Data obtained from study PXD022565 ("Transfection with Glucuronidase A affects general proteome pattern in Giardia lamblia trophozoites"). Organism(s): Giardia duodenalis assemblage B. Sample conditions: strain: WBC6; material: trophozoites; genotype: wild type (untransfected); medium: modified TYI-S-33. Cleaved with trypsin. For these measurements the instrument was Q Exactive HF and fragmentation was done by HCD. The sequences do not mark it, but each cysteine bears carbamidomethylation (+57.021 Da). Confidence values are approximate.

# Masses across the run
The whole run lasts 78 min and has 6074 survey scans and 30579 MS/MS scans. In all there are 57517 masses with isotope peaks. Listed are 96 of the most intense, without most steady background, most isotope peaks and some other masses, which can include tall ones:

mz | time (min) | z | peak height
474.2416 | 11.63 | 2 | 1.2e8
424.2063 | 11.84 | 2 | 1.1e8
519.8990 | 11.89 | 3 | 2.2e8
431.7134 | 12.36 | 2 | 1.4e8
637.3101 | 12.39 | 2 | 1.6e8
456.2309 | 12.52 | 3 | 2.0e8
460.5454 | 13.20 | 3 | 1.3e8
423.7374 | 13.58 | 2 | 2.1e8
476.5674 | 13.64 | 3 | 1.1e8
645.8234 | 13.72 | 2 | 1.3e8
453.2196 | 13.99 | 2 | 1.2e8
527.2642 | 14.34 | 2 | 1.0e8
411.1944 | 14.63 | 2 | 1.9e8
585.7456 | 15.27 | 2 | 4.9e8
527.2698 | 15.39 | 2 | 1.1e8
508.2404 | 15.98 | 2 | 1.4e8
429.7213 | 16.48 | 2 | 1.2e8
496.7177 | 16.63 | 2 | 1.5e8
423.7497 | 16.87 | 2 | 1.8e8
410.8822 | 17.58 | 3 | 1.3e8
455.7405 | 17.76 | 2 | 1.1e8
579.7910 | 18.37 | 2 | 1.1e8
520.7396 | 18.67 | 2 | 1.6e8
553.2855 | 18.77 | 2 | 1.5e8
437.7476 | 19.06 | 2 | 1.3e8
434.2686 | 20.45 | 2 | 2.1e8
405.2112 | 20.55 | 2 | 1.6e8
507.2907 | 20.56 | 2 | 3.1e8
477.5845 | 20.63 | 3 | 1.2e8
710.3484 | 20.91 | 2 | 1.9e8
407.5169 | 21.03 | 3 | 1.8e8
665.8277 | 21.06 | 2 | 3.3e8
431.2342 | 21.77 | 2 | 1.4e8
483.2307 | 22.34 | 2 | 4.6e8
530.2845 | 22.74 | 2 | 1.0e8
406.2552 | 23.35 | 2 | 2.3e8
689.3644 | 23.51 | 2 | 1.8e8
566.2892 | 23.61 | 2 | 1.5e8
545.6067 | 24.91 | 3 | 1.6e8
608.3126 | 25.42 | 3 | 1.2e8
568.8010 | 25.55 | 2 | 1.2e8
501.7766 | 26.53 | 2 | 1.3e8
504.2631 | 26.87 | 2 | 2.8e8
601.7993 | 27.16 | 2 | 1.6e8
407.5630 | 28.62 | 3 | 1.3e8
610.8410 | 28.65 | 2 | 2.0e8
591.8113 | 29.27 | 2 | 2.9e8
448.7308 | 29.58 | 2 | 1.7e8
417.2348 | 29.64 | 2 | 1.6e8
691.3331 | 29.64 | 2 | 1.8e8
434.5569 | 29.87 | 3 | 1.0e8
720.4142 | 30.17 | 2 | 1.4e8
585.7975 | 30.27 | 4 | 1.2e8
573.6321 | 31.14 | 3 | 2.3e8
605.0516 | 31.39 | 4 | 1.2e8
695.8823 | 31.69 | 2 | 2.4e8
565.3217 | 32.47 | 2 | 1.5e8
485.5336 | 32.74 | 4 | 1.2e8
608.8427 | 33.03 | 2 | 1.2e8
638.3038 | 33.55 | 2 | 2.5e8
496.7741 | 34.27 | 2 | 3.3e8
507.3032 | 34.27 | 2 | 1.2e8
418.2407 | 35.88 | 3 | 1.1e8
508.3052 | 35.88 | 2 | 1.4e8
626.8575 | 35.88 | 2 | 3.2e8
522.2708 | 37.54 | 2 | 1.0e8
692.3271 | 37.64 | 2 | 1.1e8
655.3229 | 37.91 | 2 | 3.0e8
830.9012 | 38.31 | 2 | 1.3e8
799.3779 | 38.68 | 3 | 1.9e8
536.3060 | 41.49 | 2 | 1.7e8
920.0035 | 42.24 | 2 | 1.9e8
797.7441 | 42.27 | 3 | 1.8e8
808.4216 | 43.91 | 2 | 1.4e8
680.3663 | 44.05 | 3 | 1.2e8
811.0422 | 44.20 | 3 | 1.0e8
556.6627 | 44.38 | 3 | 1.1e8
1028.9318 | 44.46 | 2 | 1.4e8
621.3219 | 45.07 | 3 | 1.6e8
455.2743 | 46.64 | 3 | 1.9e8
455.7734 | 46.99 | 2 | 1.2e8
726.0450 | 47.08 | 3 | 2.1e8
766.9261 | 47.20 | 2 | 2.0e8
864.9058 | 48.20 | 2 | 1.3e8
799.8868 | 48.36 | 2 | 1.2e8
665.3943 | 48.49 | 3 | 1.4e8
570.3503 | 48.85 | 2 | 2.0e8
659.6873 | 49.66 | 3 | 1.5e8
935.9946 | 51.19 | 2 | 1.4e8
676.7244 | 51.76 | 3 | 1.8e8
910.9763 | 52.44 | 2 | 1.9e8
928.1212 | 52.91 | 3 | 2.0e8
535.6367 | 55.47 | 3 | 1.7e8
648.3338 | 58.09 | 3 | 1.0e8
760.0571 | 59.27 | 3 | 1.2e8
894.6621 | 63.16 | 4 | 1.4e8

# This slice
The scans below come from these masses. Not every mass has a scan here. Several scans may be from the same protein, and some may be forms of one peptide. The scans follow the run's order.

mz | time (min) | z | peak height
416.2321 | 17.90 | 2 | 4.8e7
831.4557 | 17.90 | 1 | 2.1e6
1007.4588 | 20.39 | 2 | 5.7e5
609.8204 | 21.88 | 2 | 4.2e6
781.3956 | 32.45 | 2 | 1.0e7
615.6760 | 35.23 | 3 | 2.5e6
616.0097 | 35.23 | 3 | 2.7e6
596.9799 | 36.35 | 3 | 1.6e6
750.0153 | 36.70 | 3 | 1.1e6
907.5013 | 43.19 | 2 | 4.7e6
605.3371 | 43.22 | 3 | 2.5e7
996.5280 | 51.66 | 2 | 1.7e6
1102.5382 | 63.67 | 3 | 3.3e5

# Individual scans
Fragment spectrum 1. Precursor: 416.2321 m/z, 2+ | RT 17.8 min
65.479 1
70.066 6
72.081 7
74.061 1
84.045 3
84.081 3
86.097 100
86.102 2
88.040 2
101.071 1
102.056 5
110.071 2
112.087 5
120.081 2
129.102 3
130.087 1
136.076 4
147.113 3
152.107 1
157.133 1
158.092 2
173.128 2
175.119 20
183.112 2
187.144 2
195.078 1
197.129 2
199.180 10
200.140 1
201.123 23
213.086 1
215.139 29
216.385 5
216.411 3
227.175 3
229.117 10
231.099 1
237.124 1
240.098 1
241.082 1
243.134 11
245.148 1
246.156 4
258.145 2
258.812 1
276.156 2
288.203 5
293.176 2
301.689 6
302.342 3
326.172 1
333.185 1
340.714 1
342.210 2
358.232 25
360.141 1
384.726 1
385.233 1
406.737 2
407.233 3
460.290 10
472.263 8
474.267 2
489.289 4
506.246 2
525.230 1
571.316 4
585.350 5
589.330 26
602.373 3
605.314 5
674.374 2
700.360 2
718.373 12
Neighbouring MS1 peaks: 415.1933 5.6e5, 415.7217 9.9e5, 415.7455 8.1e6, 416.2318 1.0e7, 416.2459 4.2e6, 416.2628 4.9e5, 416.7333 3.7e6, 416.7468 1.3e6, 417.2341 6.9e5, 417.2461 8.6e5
Best hit: LEETLAR
Confidence: secure
Fragment annotation: 74.061: T immonium | 84.045: E-H2O immonium | 86.097: L/I immonium | 102.056: E immonium | 112.087: R-NH3 immonium | 158.092: y(1)-NH3 | 175.119: y(1) | 213.086: internal ET-H2O | 215.139: a(2) | 231.099: internal ET | 243.134: b(2) | 246.156: y(2) | 342.210: y(3)-NH3 | 360.141: internal EET | 460.290: y(4) | 571.316: y(5)-H2O | 589.330: y(5) | 700.360: y(6)-H2O | 718.373: y(6)

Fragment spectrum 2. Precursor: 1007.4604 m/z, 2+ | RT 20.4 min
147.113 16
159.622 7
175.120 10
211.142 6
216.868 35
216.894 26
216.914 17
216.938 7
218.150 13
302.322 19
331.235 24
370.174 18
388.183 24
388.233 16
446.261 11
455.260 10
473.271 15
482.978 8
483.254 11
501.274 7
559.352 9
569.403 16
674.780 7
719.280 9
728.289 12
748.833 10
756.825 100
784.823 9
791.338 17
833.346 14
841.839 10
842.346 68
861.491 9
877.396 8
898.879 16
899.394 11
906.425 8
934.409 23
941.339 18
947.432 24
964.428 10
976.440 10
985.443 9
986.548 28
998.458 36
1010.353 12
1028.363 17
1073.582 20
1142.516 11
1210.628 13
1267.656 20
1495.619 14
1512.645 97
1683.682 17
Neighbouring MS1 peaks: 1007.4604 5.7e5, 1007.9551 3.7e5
Best hit: TTCSCHGHSPGTTALDIAK
Confidence: secure
Fragment annotation: 147.113: y(1) | 218.150: y(2) | 331.235: y(3) | 446.261: y(4) | 559.352: y(5) | 719.280: b(14)-H2O²⁺ | 728.289: b(14)²⁺ | 784.823: b(15)²⁺ | 833.346: b(16)-H2O²⁺ | 842.346: b(16)²⁺ | 898.879: b(17)²⁺ | 906.425: y(17)²⁺ | 934.409: b(18)²⁺ | 941.339: b(8) | 986.548: y(10) | 998.458: prec-H2O²⁺ | 1010.353: b(9)-H2O | 1028.363: b(9) | 1073.582: y(11) | 1210.628: y(12) | 1267.656: y(13) | 1683.682: b(16)

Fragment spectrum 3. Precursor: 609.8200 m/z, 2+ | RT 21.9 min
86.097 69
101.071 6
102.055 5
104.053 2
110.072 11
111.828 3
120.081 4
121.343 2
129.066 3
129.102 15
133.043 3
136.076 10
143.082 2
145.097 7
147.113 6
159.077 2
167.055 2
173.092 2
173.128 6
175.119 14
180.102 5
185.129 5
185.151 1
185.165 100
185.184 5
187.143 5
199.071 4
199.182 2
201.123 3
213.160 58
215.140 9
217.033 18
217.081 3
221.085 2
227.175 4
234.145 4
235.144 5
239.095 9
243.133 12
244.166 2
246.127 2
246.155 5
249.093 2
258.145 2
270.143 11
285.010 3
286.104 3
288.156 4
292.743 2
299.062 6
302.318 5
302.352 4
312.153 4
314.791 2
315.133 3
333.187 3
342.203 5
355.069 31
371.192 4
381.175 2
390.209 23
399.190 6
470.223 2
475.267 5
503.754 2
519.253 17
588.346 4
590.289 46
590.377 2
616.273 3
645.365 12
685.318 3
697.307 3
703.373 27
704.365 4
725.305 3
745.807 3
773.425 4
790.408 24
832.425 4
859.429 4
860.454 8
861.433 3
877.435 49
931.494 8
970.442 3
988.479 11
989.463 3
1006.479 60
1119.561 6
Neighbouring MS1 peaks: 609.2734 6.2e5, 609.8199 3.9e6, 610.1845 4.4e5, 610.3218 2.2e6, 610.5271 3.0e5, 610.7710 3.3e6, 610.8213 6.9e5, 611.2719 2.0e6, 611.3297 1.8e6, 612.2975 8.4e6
Best hit: VLESSLAEGSAR
Confidence: secure
Fragment annotation: 86.097: L/I immonium | 102.055: E immonium | 159.077: internal SA | 173.128: internal SL-CO | 175.119: y(1) | 185.129: internal LA | 185.165: a(2) | 199.071: internal ES-H2O | 201.123: internal SL | 213.160: b(2) | 215.140: internal LE-CO | 217.081: internal ES | 243.133: internal LE | 246.155: y(2) | 270.143: internal SSL-H2O | 288.156: internal SSL | 333.187: y(3) | 342.203: b(3) | 371.192: internal LAEG | 390.209: y(4) | 519.253: y(5) | 590.289: y(6) | 703.373: y(7) | 790.408: y(8) | 859.429: y(9)-H2O | 877.435: y(9) | 988.479: y(10)-H2O | 989.463: y(10)-NH3 | 1006.479: y(10) | 1119.561: y(11)

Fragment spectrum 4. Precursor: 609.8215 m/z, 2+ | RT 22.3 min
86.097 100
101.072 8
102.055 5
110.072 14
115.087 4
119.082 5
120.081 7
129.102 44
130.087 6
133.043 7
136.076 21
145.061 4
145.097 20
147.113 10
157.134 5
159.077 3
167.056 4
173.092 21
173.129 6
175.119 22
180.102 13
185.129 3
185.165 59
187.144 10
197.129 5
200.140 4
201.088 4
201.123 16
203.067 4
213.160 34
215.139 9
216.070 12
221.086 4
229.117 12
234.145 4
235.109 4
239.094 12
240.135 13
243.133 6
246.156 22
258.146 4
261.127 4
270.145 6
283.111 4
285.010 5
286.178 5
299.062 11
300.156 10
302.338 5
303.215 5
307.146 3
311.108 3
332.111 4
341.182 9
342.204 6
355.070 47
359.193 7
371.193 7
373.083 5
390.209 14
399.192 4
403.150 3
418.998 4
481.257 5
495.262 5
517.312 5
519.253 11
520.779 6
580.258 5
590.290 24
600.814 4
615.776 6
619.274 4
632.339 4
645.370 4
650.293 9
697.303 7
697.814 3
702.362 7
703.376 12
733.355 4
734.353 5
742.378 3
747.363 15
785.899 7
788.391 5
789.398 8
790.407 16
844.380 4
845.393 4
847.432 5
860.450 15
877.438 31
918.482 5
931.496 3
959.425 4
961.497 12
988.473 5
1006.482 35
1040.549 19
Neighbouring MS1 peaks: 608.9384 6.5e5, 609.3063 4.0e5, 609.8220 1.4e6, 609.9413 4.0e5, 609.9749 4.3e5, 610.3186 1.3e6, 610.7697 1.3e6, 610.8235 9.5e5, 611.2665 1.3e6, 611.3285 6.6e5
The same precursor as scan 3 and at about the same time. The peaks in common include that scan's y(2), y(4), y(5), y(6), y(7), y(8), y(9) and y(10).
Best hit: VLESSLAEGSAR
Confidence: secure
Fragment annotation: 86.097: L/I immonium | 102.055: E immonium | 175.119: y(1) | 185.165: a(2) | 213.160: b(2) | 246.156: y(2) | 342.204: b(3) | 359.193: internal SSLA | 371.193: internal LAEG | 390.209: y(4) | 519.253: y(5) | 590.290: y(6) | 600.814: prec-H2O²⁺ | 703.376: y(7) | 790.407: y(8) | 877.438: y(9) | 988.473: y(10)-H2O | 1006.482: y(10)

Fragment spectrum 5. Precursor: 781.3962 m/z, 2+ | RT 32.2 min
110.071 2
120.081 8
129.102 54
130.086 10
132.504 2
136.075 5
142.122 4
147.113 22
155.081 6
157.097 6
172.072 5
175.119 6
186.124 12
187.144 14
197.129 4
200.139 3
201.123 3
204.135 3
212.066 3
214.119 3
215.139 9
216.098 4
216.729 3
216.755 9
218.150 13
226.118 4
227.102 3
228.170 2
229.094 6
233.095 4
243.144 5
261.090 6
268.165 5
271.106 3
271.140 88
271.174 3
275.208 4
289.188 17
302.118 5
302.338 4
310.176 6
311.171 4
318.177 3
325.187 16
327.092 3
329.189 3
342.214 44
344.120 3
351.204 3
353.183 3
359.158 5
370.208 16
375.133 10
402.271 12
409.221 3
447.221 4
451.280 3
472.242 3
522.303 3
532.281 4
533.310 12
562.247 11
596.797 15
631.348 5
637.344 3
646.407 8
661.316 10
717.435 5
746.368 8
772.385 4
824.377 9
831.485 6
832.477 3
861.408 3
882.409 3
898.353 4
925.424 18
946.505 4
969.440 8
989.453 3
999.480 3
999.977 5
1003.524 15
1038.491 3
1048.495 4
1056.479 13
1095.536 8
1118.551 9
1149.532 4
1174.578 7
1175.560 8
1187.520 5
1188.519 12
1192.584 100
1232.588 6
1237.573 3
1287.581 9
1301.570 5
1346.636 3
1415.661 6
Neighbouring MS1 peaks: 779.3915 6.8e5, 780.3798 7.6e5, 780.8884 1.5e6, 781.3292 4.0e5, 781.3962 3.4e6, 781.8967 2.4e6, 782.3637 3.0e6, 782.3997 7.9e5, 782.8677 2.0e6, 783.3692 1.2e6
Best hit: VGNVPGITYVDENGK
Confidence: secure
Fragment annotation: 129.102: a(2) | 130.086: y(1)-NH3 | 136.075: Y immonium | 147.113: y(1) | 155.081: internal PG | 157.097: b(2) | 172.072: internal GN | 186.124: y(2)-H2O | 187.144: internal IT-CO | 197.129: internal VP | 204.135: y(2) | 214.119: internal NV | 215.139: internal IT | 243.144: a(3) | 268.165: internal PGI | 271.140: b(3) | 311.171: internal NVP | 318.177: y(3) | 342.214: a(4) | 353.183: b(4)-NH3 | 370.208: b(4) | 447.221: y(4) | 562.247: y(5) | 596.797: y(11)²⁺ | 631.348: internal PGITYV | 661.316: y(6) | 772.385: prec-H2O²⁺ | 824.377: y(7) | 925.424: y(8) | 1095.536: y(10) | 1174.578: y(11)-H2O | 1175.560: y(11)-NH3 | 1192.584: y(11)
Probable second peptide in the scan: MENMSSNMDIAYR [z=2] - 175.119: y(1) | 261.090: b(2) | 375.133: b(3) | 409.221: y(3) | 522.303: y(4) | 882.409: y(7) | 969.440: y(8) | 1056.479: y(9) | 1187.520: y(10) | 1301.570: y(11)

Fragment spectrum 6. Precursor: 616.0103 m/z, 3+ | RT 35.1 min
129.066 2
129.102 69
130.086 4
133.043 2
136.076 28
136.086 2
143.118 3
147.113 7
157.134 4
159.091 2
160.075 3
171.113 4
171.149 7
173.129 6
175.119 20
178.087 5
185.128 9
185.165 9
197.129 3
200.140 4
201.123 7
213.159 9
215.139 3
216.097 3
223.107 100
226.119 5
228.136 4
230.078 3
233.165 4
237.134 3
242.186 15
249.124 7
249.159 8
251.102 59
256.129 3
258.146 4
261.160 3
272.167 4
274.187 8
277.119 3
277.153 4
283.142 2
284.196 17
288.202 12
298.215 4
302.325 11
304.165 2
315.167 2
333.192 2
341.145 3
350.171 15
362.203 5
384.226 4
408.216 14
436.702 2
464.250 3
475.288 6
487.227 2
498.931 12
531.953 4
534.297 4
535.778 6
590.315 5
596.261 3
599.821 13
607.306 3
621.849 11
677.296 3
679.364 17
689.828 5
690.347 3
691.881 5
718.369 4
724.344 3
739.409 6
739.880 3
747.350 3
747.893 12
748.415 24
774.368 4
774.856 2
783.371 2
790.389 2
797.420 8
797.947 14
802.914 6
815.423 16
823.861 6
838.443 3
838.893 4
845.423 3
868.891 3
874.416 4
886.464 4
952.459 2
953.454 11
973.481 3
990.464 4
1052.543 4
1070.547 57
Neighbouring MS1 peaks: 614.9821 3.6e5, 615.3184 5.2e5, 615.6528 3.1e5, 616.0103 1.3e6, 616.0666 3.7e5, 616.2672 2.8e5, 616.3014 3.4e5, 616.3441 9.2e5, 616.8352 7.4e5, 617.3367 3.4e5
Best hit: SYVLALKPSAPQDLSQK with an M+1 precursor
Confidence: secure
Fragment annotation: 129.102: y(1)-H2O | 130.086: y(1)-NH3 | 136.076: Y immonium | 147.113: y(1) | 157.134: internal LA-CO | 173.129: internal LS-CO | 185.128: internal LA | 185.165: internal VL-CO | 201.123: internal LS | 213.159: internal VL | 216.097: internal SQ | 223.107: a(2) | 226.119: internal PQ | 242.186: internal LK | 251.102: b(2) | 256.129: internal PSA | 258.146: y(2)-NH3 | 284.196: internal VLA | 298.215: internal LAL | 341.145: internal PQD | 350.171: b(3) | 362.203: y(3) | 384.226: internal KPSA | 408.216: y(7)²⁺ | 475.288: y(4) | 534.297: b(5) | 535.778: y(10)²⁺ | 590.315: y(5) | 599.821: y(11)²⁺ | 691.881: y(13)²⁺ | 718.369: y(6) | 797.420: y(7)-H2O | 815.423: y(7) | 886.464: y(8) | 973.481: y(9) | 1052.543: y(10)-H2O | 1070.547: y(10)

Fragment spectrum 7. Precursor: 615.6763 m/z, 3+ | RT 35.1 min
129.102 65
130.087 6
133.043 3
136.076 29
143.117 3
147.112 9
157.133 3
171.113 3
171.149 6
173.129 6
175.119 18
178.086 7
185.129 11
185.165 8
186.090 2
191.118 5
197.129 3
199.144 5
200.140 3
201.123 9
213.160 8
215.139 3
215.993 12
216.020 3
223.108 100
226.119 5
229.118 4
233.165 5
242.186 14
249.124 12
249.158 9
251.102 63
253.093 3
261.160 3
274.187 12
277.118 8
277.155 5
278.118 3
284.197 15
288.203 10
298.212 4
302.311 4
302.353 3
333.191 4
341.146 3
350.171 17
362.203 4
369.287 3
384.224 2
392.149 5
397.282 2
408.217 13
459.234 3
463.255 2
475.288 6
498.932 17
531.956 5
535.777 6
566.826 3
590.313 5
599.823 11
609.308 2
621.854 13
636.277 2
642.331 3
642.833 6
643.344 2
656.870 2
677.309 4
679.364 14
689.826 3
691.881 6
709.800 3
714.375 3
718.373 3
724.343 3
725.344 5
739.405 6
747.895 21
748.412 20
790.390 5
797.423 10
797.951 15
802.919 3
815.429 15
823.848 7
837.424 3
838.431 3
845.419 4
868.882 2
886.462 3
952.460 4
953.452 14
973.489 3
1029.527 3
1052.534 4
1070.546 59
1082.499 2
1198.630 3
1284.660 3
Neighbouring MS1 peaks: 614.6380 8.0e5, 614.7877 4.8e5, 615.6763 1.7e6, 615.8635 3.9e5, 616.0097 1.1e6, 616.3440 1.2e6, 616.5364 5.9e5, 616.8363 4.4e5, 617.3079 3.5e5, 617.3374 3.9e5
Best hit: SYVLALKPSAPQDLSQK
Confidence: secure
Fragment annotation: 129.102: y(1)-H2O | 130.087: y(1)-NH3 | 136.076: Y immonium | 147.112: y(1) | 157.133: internal LA-CO | 173.129: internal LS-CO | 185.129: internal LA | 185.165: internal VL-CO | 201.123: internal LS | 213.160: internal VL | 223.108: a(2) | 226.119: internal PQ | 229.118: internal DL | 242.186: internal LK | 251.102: b(2) | 284.197: internal VLA | 298.212: internal LAL | 341.146: internal PQD | 350.171: b(3) | 362.203: y(3) | 384.224: internal KPSA | 397.282: internal VLAL | 408.217: y(7)²⁺ | 463.255: b(4) | 475.288: y(4) | 535.777: y(10)²⁺ | 590.313: y(5) | 599.823: y(11)²⁺ | 691.881: y(13)²⁺ | 718.373: y(6) | 797.423: y(7)-H2O | 797.951: y(15)²⁺ | 815.429: y(7) | 886.462: y(8) | 973.489: y(9) | 1052.534: y(10)-H2O | 1070.546: y(10) | 1198.630: y(11)

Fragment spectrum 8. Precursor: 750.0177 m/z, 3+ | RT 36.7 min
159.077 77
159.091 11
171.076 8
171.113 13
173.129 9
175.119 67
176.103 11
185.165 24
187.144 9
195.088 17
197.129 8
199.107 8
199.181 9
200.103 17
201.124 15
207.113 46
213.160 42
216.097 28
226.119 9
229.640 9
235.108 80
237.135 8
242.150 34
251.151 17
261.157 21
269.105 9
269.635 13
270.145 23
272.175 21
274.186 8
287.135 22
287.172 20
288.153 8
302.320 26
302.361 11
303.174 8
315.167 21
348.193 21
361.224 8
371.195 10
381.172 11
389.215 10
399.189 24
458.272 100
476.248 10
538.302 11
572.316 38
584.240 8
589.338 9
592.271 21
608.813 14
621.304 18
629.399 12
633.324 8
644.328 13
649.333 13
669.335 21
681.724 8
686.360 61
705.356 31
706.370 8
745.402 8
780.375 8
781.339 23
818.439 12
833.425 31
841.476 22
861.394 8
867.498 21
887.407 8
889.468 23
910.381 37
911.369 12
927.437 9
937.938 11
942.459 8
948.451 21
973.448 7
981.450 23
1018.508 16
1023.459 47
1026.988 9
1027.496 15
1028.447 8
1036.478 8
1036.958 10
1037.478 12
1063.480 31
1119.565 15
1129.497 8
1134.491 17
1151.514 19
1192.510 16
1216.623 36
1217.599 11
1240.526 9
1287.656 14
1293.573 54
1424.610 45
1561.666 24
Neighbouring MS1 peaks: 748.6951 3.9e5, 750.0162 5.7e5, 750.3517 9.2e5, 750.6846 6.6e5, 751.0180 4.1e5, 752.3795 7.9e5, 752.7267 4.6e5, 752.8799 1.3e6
Best hit: SAQSTVIHMTEDDFNNPSVR
Confidence: secure
Fragment annotation: 159.077: b(2) | 175.119: y(1) | 229.640: y(4)²⁺ | 270.145: internal STV-H2O | 274.186: y(2) | 287.135: b(3) | 288.153: internal STV | 361.224: y(3) | 458.272: y(4) | 572.316: y(5) | 669.335: y(6)-NH3 | 686.360: y(6) | 781.339: y(13)²⁺ | 833.425: y(7) | 887.407: y(15)²⁺ | 937.938: y(16)²⁺ | 948.451: y(8) | 981.450: y(17)²⁺ | 1028.447: b(19)-H2O²⁺ | 1036.478: y(18)-H2O²⁺ | 1036.958: y(18)-NH3²⁺ | 1037.478: b(19)²⁺ | 1063.480: y(9) | 1192.510: y(10) | 1293.573: y(11) | 1424.610: y(12) | 1561.666: y(13)

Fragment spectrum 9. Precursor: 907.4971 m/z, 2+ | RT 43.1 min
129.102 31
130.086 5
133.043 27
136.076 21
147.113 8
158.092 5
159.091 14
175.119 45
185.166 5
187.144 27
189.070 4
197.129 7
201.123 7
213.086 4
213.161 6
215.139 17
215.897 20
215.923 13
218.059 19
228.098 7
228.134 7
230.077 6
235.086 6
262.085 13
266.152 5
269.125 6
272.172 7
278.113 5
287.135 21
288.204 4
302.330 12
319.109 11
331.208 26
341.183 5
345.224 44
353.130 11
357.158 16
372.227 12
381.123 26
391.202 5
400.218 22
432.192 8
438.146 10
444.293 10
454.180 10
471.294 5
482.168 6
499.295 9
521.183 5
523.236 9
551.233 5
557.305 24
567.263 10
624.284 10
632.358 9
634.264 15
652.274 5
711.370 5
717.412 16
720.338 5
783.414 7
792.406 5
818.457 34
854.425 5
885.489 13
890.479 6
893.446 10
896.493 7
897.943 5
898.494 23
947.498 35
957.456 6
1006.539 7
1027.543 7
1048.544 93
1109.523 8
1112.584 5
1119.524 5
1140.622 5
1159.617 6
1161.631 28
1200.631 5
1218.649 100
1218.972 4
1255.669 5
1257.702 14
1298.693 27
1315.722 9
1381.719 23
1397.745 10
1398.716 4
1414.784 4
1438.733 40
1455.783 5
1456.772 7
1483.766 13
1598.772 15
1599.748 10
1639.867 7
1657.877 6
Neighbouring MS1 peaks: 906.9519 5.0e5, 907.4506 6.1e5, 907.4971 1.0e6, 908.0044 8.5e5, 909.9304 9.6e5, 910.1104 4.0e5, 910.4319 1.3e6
Best hit: ATNLVGTLMLSRPEVGR
Confidence: probable
Fragment annotation: 158.092: y(1)-NH3 | 175.119: y(1) | 269.125: b(3)-H2O | 287.135: b(3) | 331.208: y(3) | 372.227: a(4) | 400.218: b(4) | 471.294: a(5) | 499.295: b(5) | 557.305: y(5) | 783.414: y(7)-NH3 | 896.493: y(8)-NH3 | 898.494: prec-H2O²⁺ | 1027.543: y(9)-NH3 | 1140.622: y(10)-NH3 | 1257.702: b(12) | 1298.693: y(12)-NH3 | 1315.722: y(12) | 1397.745: y(13)-NH3 | 1414.784: y(13) | 1639.867: b(16)

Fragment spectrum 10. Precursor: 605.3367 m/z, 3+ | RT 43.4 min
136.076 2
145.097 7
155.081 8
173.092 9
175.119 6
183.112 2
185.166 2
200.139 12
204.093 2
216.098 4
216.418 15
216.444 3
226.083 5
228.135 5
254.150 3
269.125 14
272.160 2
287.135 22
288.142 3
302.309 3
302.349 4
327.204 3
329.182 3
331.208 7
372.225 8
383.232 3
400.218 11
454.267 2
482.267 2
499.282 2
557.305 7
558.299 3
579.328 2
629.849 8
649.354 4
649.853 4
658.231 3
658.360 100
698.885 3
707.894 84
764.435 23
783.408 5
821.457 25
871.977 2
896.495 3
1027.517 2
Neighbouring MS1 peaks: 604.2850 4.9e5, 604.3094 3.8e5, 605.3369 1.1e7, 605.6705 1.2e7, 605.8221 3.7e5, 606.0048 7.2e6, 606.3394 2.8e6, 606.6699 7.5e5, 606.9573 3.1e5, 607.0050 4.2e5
The same neutral mass as scan 9, in a different charge state and at about the same time. Shared peaks include that scan's b(3), b(4), y(1), y(3) and y(5).
Best hit: ATNLVGTLMLSRPEVGR
Confidence: secure
Fragment annotation: 145.097: a(2) | 155.081: b(2)-H2O | 173.092: b(2) | 175.119: y(1) | 200.139: internal NL-CO | 216.098: internal TN | 228.135: internal NL | 254.150: internal GTL-H2O | 269.125: b(3)-H2O | 272.160: internal GTL | 287.135: b(3) | 327.204: internal NLV | 329.182: internal TNL | 331.208: y(3) | 372.225: a(4) | 400.218: b(4) | 499.282: b(5) | 557.305: y(5) | 579.328: y(10)²⁺ | 629.849: y(11)²⁺ | 649.354: y(12)-H2O²⁺ | 649.853: y(12)-NH3²⁺ | 658.360: y(12)²⁺ | 698.885: y(13)-H2O²⁺ | 707.894: y(13)²⁺ | 764.435: y(14)²⁺ | 783.408: y(7)-NH3 | 821.457: y(15)²⁺ | 871.977: y(16)²⁺ | 896.495: y(8)-NH3

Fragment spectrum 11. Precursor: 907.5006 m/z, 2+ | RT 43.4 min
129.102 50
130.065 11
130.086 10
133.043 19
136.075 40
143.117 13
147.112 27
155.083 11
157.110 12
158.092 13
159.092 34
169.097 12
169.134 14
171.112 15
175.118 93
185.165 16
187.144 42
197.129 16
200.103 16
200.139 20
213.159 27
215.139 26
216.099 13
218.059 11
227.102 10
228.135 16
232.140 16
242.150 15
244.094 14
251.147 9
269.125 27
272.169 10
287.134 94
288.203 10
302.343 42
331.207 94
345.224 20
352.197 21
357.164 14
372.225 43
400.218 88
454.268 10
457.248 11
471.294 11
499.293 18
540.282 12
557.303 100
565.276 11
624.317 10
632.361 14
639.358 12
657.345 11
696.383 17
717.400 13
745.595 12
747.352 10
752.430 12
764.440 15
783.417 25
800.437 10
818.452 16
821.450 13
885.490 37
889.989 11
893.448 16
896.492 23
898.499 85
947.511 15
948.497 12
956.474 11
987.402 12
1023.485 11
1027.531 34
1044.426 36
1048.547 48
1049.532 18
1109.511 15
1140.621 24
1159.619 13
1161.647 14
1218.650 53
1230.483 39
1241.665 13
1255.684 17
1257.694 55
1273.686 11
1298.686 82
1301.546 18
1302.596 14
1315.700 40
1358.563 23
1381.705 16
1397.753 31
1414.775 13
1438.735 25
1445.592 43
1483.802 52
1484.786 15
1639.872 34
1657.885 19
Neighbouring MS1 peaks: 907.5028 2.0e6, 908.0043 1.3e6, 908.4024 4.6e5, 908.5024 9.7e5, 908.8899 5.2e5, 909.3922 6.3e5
Same neutral mass as scan 10, in a different charge state and at about the same time. The peaks in common include that scan's b(3), b(4), b(5), y(1), y(3), y(5), y(14)²⁺ and y(15)²⁺.
Best hit: ATNLVGTLMLSRPEVGR
Confidence: secure
Fragment annotation: 155.083: b(2)-H2O | 157.110: y(1)-H2O | 158.092: y(1)-NH3 | 175.118: y(1) | 185.165: internal LV-CO | 187.144: internal TL-CO | 197.129: internal TL-H2O | 200.139: internal NL-CO | 213.159: internal LV | 215.139: internal TL | 216.099: internal TN | 227.102: internal PE | 228.135: internal NL | 232.140: y(2) | 269.125: b(3)-H2O | 287.134: b(3) | 331.207: y(3) | 372.225: a(4) | 400.218: b(4) | 471.294: a(5) | 499.293: b(5) | 540.282: y(5)-NH3 | 557.303: y(5) | 657.345: b(7) | 696.383: y(6)-NH3 | 752.430: b(8)-H2O | 764.440: y(14)²⁺ | 783.417: y(7)-NH3 | 800.437: y(7) | 821.450: y(15)²⁺ | 896.492: y(8)-NH3 | 898.499: prec-H2O²⁺ | 1027.531: y(9)-NH3 | 1140.621: y(10)-NH3 | 1241.665: y(11)-NH3 | 1257.694: b(12) | 1298.686: y(12)-NH3 | 1315.700: y(12) | 1397.753: y(13)-NH3 | 1414.775: y(13) | 1483.802: b(14) | 1639.872: b(16)

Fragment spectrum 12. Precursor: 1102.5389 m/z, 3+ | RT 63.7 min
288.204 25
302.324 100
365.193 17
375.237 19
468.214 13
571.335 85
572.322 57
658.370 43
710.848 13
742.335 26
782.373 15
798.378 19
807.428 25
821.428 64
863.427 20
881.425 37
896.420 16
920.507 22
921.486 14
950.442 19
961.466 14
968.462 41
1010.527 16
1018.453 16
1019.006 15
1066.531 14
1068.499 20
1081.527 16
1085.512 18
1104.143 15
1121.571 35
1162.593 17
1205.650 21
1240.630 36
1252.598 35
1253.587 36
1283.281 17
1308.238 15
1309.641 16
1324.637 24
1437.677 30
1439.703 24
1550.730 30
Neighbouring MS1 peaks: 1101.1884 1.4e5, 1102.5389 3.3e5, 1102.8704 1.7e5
Best hit: unknown

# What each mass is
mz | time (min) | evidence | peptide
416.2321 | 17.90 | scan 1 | LEETLAR
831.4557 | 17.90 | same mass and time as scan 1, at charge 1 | LEETLAR
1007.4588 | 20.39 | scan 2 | TTCSCHGHSPGTTALDIAK
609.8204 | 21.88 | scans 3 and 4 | VLESSLAEGSAR
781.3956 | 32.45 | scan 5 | VGNVPGITYVDENGK
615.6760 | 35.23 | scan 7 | SYVLALKPSAPQDLSQK
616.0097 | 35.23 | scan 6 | SYVLALKPSAPQDLSQK with an M+1 precursor
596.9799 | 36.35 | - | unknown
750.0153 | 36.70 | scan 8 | SAQSTVIHMTEDDFNNPSVR
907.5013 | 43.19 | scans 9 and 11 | ATNLVGTLMLSRPEVGR
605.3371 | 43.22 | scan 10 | ATNLVGTLMLSRPEVGR
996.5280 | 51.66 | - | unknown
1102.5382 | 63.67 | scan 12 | unknown